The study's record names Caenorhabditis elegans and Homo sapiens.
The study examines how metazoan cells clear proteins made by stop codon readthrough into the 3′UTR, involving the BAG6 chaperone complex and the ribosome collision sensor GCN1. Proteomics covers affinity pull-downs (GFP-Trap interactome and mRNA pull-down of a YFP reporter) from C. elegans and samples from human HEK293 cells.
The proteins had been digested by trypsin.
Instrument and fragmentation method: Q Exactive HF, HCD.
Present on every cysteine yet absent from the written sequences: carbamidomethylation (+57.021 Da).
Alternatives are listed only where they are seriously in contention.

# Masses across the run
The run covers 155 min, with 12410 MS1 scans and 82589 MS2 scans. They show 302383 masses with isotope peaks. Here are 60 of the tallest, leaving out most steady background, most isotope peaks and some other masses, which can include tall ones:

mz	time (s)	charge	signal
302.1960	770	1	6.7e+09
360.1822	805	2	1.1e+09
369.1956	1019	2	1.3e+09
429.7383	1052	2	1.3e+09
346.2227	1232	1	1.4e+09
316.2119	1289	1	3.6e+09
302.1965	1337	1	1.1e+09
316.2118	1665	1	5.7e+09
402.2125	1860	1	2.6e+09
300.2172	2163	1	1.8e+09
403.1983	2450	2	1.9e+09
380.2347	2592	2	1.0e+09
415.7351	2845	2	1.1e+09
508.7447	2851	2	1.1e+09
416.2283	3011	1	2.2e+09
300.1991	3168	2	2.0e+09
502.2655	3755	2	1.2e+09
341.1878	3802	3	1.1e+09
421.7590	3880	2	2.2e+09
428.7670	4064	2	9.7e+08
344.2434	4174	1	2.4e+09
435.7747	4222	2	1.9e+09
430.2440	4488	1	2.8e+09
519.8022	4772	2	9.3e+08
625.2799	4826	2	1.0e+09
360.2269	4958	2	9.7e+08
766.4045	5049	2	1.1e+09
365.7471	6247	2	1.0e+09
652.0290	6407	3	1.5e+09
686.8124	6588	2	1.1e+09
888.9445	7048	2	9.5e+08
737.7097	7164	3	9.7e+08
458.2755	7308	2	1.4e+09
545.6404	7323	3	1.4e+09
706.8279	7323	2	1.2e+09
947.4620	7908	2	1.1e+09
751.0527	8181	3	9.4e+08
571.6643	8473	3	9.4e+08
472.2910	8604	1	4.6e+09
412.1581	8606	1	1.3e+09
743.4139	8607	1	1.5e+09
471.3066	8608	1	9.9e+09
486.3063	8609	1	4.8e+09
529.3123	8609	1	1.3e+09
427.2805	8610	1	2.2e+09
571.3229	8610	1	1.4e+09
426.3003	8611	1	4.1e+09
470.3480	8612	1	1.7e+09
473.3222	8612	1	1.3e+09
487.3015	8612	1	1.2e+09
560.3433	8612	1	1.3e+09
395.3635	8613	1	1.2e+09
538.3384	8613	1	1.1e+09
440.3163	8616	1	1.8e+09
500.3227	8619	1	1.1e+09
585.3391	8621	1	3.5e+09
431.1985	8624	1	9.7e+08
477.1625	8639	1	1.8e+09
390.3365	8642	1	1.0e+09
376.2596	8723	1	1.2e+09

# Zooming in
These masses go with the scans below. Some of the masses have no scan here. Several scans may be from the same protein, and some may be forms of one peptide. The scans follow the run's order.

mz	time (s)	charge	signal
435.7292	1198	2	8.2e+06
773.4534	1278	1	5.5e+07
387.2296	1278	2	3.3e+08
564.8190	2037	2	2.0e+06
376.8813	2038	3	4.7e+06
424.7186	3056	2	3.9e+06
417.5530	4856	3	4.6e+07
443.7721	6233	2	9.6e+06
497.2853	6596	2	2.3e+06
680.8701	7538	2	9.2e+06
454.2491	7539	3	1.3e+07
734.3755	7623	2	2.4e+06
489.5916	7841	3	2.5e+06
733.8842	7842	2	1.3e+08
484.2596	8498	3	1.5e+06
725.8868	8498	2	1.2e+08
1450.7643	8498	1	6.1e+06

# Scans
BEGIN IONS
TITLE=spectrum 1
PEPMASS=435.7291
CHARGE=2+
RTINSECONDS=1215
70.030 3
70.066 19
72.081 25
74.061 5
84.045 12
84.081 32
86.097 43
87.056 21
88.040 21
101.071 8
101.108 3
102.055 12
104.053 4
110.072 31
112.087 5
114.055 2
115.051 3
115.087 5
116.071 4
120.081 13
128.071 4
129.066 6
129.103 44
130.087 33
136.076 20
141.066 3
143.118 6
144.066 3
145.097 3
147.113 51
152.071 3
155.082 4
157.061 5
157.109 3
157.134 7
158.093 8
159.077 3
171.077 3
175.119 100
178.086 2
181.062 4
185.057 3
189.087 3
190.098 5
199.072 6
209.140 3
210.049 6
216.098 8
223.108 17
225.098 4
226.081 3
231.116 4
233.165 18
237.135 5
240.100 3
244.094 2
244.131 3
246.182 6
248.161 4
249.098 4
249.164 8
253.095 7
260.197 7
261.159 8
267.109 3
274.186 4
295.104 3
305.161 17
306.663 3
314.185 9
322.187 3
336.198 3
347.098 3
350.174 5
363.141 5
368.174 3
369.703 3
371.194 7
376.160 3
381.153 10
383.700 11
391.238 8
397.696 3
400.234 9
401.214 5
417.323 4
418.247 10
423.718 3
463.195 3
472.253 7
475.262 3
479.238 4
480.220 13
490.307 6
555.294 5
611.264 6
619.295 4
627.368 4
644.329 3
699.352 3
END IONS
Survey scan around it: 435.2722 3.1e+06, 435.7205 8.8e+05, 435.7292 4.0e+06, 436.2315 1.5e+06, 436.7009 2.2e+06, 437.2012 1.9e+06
Suggested sequence: NEHVMIK
Confidence in the match: 99%
Not ruled out: -
Ions assigned: 72.08 = imm. V, 84.05 = imm. E-H2O, 84.08 = imm. K-NH3, 86.10 = imm. L/I, 87.06 = a1, 101.11 = imm. K, 102.06 = imm. E, 104.05 = imm. M, 110.07 = imm. H, 129.10 = y1-H2O, 130.09 = y1-NH3, 147.11 = y1, 216.10 = a2, 226.08 = b2-H2O, 244.09 = b2, 260.20 = y2, 314.19 = y5^2, 363.14 = b3-H2O, 368.17 = HVM internal, 369.70 = y6-H2O^2, 381.15 = b3, 391.24 = y3, 463.20 = b4-NH3, 480.22 = b4, 490.31 = y4, 611.26 = b5, 627.37 = y5

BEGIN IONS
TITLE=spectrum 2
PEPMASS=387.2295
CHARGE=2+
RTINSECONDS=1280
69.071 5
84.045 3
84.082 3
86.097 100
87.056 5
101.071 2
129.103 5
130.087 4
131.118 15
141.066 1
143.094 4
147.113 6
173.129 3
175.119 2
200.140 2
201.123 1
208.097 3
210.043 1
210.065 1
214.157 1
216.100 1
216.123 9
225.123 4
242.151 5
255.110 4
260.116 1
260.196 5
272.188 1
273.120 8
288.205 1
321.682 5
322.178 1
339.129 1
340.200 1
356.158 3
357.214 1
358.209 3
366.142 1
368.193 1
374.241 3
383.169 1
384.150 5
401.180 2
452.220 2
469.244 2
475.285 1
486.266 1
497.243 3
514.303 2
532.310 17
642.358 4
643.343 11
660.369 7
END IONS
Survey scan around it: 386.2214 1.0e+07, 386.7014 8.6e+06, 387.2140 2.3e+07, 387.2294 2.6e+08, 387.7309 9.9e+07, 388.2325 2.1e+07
Suggested sequence: IQGTNIK
Confidence in the match: 98%
Not ruled out: -
Ions assigned: 84.05 = imm. Q-NH3, 84.08 = imm. K-NH3, 86.10 = imm. L/I, 87.06 = imm. N, 101.07 = imm. Q, 129.10 = y1-H2O, 130.09 = y1-NH3, 147.11 = y1, 214.16 = a2, 216.10 = TN internal, 225.12 = b2-NH3, 242.15 = b2, 255.11 = GTN-H2O internal, 260.20 = y2, 273.12 = GTN internal, 321.68 = y6-H2O^2, 322.18 = y6-NH3^2, 357.21 = y3-NH3, 374.24 = y3, 401.18 = QGTN internal, 475.29 = y4, 497.24 = b5-NH3, 514.30 = y5-H2O, 532.31 = y5, 642.36 = y6-H2O, 643.34 = y6-NH3, 660.37 = y6

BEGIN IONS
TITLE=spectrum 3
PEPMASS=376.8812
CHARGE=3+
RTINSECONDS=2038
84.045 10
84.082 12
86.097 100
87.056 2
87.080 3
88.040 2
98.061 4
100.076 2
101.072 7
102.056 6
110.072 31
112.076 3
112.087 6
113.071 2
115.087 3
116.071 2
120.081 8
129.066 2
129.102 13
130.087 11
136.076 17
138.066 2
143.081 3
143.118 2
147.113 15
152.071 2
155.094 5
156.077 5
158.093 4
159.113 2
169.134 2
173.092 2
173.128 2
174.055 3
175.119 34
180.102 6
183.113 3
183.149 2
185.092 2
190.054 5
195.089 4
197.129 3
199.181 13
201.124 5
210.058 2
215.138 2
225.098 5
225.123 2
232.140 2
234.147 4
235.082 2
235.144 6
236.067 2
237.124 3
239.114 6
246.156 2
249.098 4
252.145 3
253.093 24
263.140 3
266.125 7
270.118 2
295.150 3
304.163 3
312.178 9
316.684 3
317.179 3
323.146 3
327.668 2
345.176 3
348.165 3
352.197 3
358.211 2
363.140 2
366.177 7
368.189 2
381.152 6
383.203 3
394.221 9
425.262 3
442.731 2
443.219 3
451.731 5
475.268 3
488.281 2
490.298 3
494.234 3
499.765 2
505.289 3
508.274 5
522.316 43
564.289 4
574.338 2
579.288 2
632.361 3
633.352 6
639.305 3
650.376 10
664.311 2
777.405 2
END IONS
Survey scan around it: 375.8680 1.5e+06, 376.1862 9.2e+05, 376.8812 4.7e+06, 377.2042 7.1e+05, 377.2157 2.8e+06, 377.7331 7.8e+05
Suggested sequence: LLDHQPLHR
Confidence in the match: 99%
Not ruled out: -
Ions assigned: 84.05 = imm. Q-NH3, 86.10 = imm. L/I, 88.04 = imm. D, 101.07 = imm. Q, 110.07 = imm. H, 112.09 = imm. R-NH3, 158.09 = y1-NH3, 175.12 = y1, 199.18 = a2, 225.10 = DH-CO internal, 253.09 = DH internal, 266.13 = HQ internal, 295.15 = y2-NH3, 304.16 = b5^2, 312.18 = y2, 317.18 = y5-NH3^2, 366.18 = LDH internal, 381.15 = DHQ internal, 394.22 = y6^2, 425.26 = y3, 442.73 = y7-H2O^2, 443.22 = y7-NH3^2, 451.73 = y7^2, 494.23 = LDHQ internal, 499.77 = y8-NH3^2, 505.29 = y4-NH3, 508.27 = y8^2, 522.32 = y4, 633.35 = y5-NH3, 650.38 = y5

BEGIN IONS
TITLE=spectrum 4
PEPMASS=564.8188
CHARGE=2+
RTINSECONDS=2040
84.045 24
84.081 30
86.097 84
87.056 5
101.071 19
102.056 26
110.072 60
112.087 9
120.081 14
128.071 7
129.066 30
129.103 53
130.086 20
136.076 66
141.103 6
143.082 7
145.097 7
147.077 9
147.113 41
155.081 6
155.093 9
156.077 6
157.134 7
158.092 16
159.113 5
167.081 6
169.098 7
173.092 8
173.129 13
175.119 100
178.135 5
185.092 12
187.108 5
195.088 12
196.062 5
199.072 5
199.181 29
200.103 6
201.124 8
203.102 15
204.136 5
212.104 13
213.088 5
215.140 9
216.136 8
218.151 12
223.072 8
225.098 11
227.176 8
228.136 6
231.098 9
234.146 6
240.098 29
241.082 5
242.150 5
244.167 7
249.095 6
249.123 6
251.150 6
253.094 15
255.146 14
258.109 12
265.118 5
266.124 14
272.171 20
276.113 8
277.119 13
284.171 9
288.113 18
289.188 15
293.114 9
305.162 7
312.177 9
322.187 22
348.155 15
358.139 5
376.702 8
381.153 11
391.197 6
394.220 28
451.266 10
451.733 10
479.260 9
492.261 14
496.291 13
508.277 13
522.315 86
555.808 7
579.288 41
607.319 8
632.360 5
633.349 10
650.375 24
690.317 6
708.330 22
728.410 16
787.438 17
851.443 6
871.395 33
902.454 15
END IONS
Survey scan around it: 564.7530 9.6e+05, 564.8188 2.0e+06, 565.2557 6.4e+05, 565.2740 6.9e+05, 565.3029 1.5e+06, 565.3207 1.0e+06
The same neutral mass as scan 3, at another charge and at about the same time. Recurring here: scan 3's y1, y2, y4, y5, y6^2, y7^2 and y8^2.
Suggested sequence: LLDHQPLHR
Confidence in the match: 99%
Not ruled out: -
Ions assigned: 84.05 = imm. Q-NH3, 86.10 = imm. L/I, 101.07 = imm. Q, 110.07 = imm. H, 112.09 = imm. R-NH3, 158.09 = y1-NH3, 175.12 = y1, 199.18 = a2, 227.18 = b2, 312.18 = y2, 381.15 = DHQ internal, 394.22 = y6^2, 451.27 = a4, 451.73 = y7^2, 479.26 = b4, 508.28 = y8^2, 522.32 = y4, 555.81 = precursor-H2O^2, 607.32 = b5, 633.35 = y5-NH3, 650.38 = y5, 787.44 = y6, 902.45 = y7

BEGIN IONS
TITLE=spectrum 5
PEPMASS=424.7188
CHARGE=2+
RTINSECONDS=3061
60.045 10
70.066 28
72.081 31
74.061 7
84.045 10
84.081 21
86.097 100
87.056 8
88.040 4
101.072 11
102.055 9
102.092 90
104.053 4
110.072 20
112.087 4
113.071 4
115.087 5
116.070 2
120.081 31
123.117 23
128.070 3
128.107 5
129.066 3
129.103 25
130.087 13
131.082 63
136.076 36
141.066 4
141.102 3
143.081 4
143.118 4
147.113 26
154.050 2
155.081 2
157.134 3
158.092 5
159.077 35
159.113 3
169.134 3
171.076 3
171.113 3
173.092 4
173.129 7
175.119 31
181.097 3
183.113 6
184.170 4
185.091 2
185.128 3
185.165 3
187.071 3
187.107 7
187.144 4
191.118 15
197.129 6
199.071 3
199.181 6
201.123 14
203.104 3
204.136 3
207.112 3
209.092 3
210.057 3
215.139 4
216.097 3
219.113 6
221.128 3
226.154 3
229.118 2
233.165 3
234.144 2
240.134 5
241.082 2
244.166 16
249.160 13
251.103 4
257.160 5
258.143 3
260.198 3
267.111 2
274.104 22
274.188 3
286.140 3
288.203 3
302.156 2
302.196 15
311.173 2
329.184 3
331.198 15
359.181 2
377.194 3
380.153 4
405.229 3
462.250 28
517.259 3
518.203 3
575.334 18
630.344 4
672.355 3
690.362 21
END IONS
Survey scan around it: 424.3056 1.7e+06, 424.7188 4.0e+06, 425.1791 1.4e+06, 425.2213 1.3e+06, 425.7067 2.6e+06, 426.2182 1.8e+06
Suggested sequence: SADLGMVR
Confidence in the match: 99%
Not ruled out: -
Ions assigned: 60.05 = a1, 72.08 = imm. V, 86.10 = imm. L/I, 88.04 = imm. D, 104.05 = imm. M, 112.09 = imm. R-NH3, 131.08 = a2, 141.07 = b2-H2O, 158.09 = y1-NH3, 159.08 = b2, 175.12 = y1, 257.16 = y2-NH3, 274.10 = b3, 274.19 = y2, 286.14 = DLG internal, 302.16 = LGM internal, 405.23 = y3, 462.25 = y4, 575.33 = y5, 672.36 = y6-H2O, 690.36 = y6

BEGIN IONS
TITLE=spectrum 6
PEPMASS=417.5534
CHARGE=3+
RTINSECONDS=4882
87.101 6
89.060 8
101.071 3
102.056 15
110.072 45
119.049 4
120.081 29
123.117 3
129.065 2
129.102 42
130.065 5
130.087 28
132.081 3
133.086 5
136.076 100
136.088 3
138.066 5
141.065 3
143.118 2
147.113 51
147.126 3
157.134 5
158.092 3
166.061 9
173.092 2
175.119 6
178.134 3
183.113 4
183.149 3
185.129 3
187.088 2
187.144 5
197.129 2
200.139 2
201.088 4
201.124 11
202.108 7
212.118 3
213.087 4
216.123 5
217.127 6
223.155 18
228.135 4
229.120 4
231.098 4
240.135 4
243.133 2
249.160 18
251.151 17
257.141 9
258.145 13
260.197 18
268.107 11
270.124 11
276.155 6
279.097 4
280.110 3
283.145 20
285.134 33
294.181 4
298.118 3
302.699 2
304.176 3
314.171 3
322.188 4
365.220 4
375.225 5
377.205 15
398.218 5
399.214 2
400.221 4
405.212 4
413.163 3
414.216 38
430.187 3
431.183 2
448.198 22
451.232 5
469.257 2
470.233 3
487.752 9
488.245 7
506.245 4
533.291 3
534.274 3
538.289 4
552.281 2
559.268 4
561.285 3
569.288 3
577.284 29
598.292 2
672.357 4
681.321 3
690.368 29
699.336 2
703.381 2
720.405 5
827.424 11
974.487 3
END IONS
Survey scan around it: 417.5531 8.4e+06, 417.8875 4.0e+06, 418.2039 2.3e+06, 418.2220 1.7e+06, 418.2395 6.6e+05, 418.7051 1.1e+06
Suggested sequence: LYFHIAETEK
Confidence in the match: 99%
Not ruled out: -
Ions assigned: 102.06 = imm. E, 110.07 = imm. H, 120.08 = imm. F, 129.10 = y1-H2O, 130.09 = y1-NH3, 136.08 = imm. Y, 147.11 = y1, 157.13 = IA-CO internal, 173.09 = AE-CO internal, 185.13 = IA internal, 201.09 = AE internal, 213.09 = ET-H2O internal, 223.16 = HI-CO internal, 231.10 = ET internal, 249.16 = a2, 251.15 = HI internal, 257.14 = FH-CO internal, 258.15 = y2-H2O, 276.16 = y2, 285.13 = FH internal, 314.17 = IAE internal, 322.19 = HIA internal, 377.21 = y3, 398.22 = FHI internal, 405.21 = y7-H2O^2, 414.22 = y7^2, 448.20 = YFH internal, 451.23 = HIAE internal, 469.26 = FHIA internal, 487.75 = y8^2, 488.25 = b8^2, 506.25 = y4, 533.29 = a4, 559.27 = y5-H2O, 561.29 = b4, 569.29 = y9^2, 577.28 = y5, 672.36 = y6-H2O, 690.37 = y6, 827.42 = y7, 974.49 = y8

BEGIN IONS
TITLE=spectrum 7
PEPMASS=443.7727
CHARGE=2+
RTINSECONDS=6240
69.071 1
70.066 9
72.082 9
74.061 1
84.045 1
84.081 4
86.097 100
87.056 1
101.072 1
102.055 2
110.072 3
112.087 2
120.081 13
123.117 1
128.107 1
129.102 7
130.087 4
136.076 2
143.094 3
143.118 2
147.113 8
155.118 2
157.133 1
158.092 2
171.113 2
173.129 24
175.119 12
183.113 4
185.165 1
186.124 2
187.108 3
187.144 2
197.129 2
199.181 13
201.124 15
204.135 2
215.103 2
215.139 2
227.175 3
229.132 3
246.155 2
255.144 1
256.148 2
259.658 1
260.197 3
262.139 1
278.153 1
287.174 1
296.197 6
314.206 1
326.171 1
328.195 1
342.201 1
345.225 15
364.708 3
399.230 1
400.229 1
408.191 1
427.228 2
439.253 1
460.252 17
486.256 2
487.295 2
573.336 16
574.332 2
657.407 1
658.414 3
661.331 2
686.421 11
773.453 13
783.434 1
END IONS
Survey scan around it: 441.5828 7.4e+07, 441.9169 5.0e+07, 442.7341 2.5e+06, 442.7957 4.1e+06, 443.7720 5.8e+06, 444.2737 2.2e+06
Suggested sequence: LSLIDVAR
Confidence in the match: 99%
Not ruled out: -
Ions assigned: 72.08 = imm. V, 86.10 = imm. L/I, 112.09 = imm. R-NH3, 143.12 = VA-CO internal, 158.09 = y1-NH3, 171.11 = VA internal, 173.13 = a2, 175.12 = y1, 183.11 = b2-H2O, 187.11 = DV-CO internal, 199.18 = LI-CO internal, 201.12 = b2, 215.10 = DV internal, 227.18 = LI internal, 229.13 = y2-NH3, 246.16 = y2, 287.17 = y5^2, 296.20 = b3-H2O, 314.21 = b3, 328.20 = y3-NH3, 342.20 = LID internal, 345.23 = y3, 460.25 = y4, 573.34 = y5, 686.42 = y6, 773.45 = y7

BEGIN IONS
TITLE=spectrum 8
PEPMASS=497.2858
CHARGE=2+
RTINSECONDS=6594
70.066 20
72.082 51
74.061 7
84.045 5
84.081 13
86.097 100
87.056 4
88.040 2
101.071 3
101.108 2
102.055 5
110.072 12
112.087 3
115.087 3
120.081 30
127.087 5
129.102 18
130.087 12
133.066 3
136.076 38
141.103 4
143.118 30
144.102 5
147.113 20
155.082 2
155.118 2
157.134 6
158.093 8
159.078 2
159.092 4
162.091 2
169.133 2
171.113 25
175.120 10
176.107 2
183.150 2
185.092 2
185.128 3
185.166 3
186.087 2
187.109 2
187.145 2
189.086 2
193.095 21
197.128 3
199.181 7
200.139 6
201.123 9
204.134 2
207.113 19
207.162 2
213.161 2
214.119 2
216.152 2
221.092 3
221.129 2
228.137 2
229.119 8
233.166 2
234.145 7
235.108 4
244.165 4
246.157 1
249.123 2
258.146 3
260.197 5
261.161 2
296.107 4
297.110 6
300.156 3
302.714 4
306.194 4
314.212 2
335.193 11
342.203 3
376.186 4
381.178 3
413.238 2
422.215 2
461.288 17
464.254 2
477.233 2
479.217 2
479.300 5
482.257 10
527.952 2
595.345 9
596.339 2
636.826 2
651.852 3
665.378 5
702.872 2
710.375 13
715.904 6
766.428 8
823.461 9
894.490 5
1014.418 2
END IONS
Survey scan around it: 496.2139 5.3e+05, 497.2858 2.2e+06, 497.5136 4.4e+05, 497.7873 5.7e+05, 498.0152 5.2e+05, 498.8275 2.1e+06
Suggested sequence: VAIDIFTSK
Confidence in the match: 99%
Not ruled out: -
Ions assigned: 72.08 = imm. V, 74.06 = imm. T, 84.08 = imm. K-NH3, 86.10 = imm. L/I, 88.04 = imm. D, 101.11 = imm. K, 120.08 = imm. F, 129.10 = y1-H2O, 130.09 = y1-NH3, 143.12 = a2, 147.11 = y1, 157.13 = AI-CO internal, 171.11 = b2, 185.13 = AI internal, 189.09 = TS internal, 201.12 = ID-CO internal, 221.13 = FT-CO internal, 229.12 = ID internal, 233.17 = IF-CO internal, 234.15 = y2, 249.12 = FT internal, 261.16 = IF internal, 300.16 = AID internal, 335.19 = y3, 342.20 = IDI internal, 376.19 = DIF internal, 413.24 = AIDI internal, 464.25 = y4-H2O, 477.23 = DIFT internal, 482.26 = y4, 595.35 = y5, 710.38 = y6, 823.46 = y7, 894.49 = y8

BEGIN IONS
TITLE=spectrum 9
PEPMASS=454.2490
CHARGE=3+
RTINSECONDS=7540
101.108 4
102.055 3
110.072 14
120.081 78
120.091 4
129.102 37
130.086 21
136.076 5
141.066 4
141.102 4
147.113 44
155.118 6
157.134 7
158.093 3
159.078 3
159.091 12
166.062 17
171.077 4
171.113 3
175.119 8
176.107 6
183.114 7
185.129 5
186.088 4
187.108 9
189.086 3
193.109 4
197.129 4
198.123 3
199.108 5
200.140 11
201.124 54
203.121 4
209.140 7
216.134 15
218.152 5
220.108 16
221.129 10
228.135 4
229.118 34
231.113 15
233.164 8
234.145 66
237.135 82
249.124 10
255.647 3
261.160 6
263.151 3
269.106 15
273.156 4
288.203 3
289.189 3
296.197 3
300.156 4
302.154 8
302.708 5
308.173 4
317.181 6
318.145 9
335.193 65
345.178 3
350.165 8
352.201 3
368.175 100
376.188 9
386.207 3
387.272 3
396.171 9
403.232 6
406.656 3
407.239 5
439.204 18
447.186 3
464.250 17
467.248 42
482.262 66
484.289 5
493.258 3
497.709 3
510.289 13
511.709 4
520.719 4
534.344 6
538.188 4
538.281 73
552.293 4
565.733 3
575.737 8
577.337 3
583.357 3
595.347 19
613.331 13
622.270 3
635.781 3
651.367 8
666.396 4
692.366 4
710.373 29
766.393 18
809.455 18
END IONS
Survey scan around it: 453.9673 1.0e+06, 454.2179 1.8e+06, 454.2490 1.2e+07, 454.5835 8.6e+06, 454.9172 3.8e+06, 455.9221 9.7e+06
Relative to scan 8, this peptide measures about 367.17 Da heavier. The peaks in common include scan 8's y1, y2, y3, y4, y5 and y6. Shifted by that mass: that scan's b2 to 538.28 (b5 here).
Suggested sequence: VHMVAIDIFTSK
Confidence in the match: 99%
Not ruled out: -
Ions assigned: 101.11 = imm. K, 110.07 = imm. H, 120.08 = imm. F, 129.10 = y1-H2O, 130.09 = y1-NH3, 147.11 = y1, 157.13 = AI-CO internal, 171.08 = TS-H2O internal, 171.11 = VA internal, 185.13 = AI internal, 189.09 = TS internal, 201.12 = ID-CO internal, 209.14 = a2, 216.13 = y2-H2O, 221.13 = FT-CO internal, 229.12 = ID internal, 231.11 = FT-H2O internal, 233.16 = IF-CO internal, 234.15 = y2, 237.14 = b2, 249.12 = FT internal, 261.16 = IF internal, 269.11 = HM internal, 300.16 = AID internal, 302.15 = MVA internal, 317.18 = y3-H2O, 335.19 = y3, 350.17 = b3-H2O, 368.18 = b3, 376.19 = DIF internal, 464.25 = y4-H2O, 467.25 = b4, 482.26 = y4, 510.29 = a5, 538.28 = b5, 577.34 = y5-H2O, 595.35 = y5, 651.37 = b6, 692.37 = y6-H2O, 710.37 = y6, 766.39 = b7

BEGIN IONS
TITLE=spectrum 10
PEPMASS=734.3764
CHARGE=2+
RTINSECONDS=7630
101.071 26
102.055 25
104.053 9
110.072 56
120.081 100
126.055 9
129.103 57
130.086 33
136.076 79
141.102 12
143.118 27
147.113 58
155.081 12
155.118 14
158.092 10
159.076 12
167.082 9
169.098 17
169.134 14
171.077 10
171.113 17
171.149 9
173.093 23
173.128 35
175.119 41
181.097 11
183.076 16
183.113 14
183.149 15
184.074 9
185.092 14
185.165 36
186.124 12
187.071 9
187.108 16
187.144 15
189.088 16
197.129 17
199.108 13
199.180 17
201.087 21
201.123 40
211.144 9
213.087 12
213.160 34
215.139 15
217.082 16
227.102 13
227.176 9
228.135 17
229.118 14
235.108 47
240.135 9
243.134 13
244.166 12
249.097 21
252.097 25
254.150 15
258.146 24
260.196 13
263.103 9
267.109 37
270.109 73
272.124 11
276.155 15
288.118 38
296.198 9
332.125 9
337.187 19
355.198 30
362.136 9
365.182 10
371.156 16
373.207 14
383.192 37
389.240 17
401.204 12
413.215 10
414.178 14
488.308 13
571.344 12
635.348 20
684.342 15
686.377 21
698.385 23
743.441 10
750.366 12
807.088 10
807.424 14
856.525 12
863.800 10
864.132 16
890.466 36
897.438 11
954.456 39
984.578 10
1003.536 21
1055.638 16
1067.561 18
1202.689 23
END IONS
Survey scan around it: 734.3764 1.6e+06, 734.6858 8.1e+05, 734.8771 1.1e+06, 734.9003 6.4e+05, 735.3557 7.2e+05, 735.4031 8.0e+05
Suggested sequence: EASIIGFN(deam)M(ox)VLEK
Confidence in the match: 99%
Not ruled out: -
Ions assigned: 102.06 = a1, 104.05 = imm. M, 120.08 = imm. F, 129.10 = y1-H2O, 130.09 = y1-NH3, 147.11 = y1, 173.09 = a2, 183.08 = b2-H2O, 201.09 = b2, 258.15 = y2-H2O, 270.11 = b3-H2O, 276.16 = y2, 288.12 = b3, 362.14 = N(deam)M(ox)V internal, 373.21 = a4, 383.19 = b4-H2O, 389.24 = y3, 401.20 = b4, 488.31 = y4, 571.34 = y5-CH4SO, 635.35 = y5, 686.38 = y6-CH4SO, 750.37 = y6, 890.47 = y8-CH4SO, 897.44 = y7, 954.46 = y8

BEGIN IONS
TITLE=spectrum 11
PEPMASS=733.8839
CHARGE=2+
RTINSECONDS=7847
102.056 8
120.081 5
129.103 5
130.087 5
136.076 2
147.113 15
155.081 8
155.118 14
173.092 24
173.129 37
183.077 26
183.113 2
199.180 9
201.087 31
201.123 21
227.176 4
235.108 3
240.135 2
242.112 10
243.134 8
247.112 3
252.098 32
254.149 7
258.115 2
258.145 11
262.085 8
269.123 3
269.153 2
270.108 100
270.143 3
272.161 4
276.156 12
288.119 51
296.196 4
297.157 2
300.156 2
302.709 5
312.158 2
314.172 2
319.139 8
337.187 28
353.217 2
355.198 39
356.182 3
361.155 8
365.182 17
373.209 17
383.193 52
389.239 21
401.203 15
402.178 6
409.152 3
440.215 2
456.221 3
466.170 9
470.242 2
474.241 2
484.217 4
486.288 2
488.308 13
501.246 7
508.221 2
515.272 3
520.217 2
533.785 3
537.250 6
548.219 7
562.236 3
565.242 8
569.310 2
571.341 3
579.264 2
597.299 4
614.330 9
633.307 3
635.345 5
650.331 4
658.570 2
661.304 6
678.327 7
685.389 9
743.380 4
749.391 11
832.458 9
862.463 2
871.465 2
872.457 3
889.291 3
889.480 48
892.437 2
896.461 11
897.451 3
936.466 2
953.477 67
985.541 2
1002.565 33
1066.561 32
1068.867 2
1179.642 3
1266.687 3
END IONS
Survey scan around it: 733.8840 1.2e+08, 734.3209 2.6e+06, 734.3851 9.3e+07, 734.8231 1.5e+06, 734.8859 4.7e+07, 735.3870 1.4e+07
Relative to scan 10, this peptide measures about 0.98 Da lighter. The peaks in common include scan 10's b2, b3, b4, y1, y2, y3, y4 and y5. Moved by the same mass: that scan's y6 to 749.39, y7 to 896.46, y8 to 953.48.
Suggested sequence: EASIIGFNM(ox)VLEK
Confidence in the match: 99%
Not ruled out: -
Ions assigned: 102.06 = a1, 120.08 = imm. F, 129.10 = y1-H2O, 130.09 = y1-NH3, 147.11 = y1, 173.09 = a2, 173.13 = SI-CO internal, 183.08 = b2-H2O, 183.11 = SI-H2O internal, 199.18 = II-CO internal, 201.09 = b2, 201.12 = SI internal, 227.18 = II internal, 243.13 = LE internal, 247.11 = M(ox)V internal, 254.15 = ASI-H2O internal, 258.15 = y2-H2O, 262.09 = NM(ox) internal, 270.11 = b3-H2O, 272.16 = ASI internal, 276.16 = y2, 288.12 = b3, 319.14 = GFN internal, 361.16 = NM(ox)V internal, 373.21 = a4, 383.19 = b4-H2O, 389.24 = y3, 401.20 = b4, 409.15 = FNM(ox) internal, 440.22 = y7-NH3^2, 474.24 = NM(ox)VL internal, 488.31 = y4, 508.22 = FNM(ox)V internal, 533.79 = y9^2, 635.35 = y5, 685.39 = y6-CH4SO, 749.39 = y6, 832.46 = y7-CH4SO, 889.48 = y8-CH4SO, 896.46 = y7, 953.48 = y8, 1002.57 = y9-CH4SO, 1066.56 = y9, 1179.64 = y10, 1266.69 = y11

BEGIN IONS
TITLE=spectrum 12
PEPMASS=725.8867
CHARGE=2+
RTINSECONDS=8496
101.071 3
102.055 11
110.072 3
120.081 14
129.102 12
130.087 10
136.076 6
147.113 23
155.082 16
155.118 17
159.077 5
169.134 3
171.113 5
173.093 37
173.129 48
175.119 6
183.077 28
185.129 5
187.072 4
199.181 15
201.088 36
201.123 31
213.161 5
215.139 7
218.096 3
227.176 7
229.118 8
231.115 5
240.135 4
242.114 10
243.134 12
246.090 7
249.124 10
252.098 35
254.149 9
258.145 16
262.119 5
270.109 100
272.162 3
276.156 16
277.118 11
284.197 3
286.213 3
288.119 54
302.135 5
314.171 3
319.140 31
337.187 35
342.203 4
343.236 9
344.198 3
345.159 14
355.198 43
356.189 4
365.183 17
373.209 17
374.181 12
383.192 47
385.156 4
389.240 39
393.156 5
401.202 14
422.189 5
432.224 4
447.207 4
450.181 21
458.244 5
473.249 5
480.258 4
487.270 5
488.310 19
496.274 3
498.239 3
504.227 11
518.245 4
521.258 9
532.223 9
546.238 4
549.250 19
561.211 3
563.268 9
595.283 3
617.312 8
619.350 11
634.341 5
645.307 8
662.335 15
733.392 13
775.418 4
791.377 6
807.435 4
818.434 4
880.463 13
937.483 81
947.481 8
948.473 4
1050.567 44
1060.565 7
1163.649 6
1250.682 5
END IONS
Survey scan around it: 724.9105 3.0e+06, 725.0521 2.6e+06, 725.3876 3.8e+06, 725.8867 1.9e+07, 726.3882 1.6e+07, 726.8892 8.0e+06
Relative to scan 11, this peptide measures about 15.99 Da lighter. The peaks in common include that scan's b2, b3, b4, y1, y2, y3 and y4. Shifted by that mass: scan 11's y5 to 619.35, y6 to 733.39, y7 to 880.46, y8 to 937.48, y9 to 1050.57.
Suggested sequence: EASIIGFNMVLEK
Confidence in the match: 99%
Not ruled out: -
Ions assigned: 102.06 = a1, 120.08 = imm. F, 129.10 = y1-H2O, 130.09 = y1-NH3, 147.11 = y1, 159.08 = AS internal, 171.11 = IG internal, 173.09 = a2, 173.13 = SI-CO internal, 183.08 = b2-H2O, 199.18 = II-CO internal, 201.09 = b2, 201.12 = SI internal, 213.16 = VL internal, 215.14 = LE-CO internal, 218.10 = NM-CO internal, 227.18 = II internal, 231.12 = MV internal, 243.13 = LE internal, 246.09 = NM internal, 254.15 = ASI-H2O internal, 258.15 = y2-H2O, 262.12 = FN internal, 270.11 = b3-H2O, 272.16 = ASI internal, 276.16 = y2, 284.20 = IIG internal, 288.12 = b3, 319.14 = GFN internal, 342.20 = VLE internal, 344.20 = MVL internal, 345.16 = NMV internal, 373.21 = a4, 383.19 = b4-H2O, 389.24 = y3, 401.20 = b4, 432.22 = y7-NH3^2, 450.18 = GFNM internal, 458.24 = NMVL internal, 488.31 = y4, 496.27 = b5-H2O, 619.35 = y5, 733.39 = y6, 880.46 = y7, 937.48 = y8, 1050.57 = y9, 1163.65 = y10, 1250.68 = y11

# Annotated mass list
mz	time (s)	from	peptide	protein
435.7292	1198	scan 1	NEHVMIK	iff-2
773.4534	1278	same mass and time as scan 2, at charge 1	IQGTNIK	Transposase (O45227)
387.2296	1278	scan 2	IQGTNIK	Transposase (O45227)
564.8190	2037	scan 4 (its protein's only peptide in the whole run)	LLDHQPLHR	zen-4 (rests on one peptide)
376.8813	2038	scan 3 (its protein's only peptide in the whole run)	LLDHQPLHR	zen-4 (rests on one peptide)
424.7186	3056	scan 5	SADLGMVR	lmtr-2
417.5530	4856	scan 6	LYFHIAETEK	tmed-4
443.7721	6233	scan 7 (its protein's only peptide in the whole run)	LSLIDVAR	Venom protein (Q95QK0) (rests on one peptide)
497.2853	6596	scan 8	VAIDIFTSK	iff-2
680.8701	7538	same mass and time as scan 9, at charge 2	VHMVAIDIFTSK	iff-2
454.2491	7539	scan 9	VHMVAIDIFTSK	iff-2
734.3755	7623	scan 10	EASIIGFN(deam)M(ox)VLEK	Transposase (O45227)
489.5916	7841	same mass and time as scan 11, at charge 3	EASIIGFNM(ox)VLEK	Transposase (O45227)
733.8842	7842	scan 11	EASIIGFNM(ox)VLEK	Transposase (O45227)
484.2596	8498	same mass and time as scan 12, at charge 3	EASIIGFNMVLEK	Transposase (O45227)
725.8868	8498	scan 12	EASIIGFNMVLEK	Transposase (O45227)
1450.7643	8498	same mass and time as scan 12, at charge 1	EASIIGFNMVLEK	Transposase (O45227)

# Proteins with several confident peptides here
- Scans 1, 8 and 9: 3 peptides of Eukaryotic translation initiation factor 5A-2 (iff-2, Q20751). These scans cover residues 32-38 and 60-71 of its 161 residues.
- Scans 2, 10, 11 and 12: 2 peptides of Transposase (B0513.4, O45227). These scans cover residues 88-107 of its 120 residues.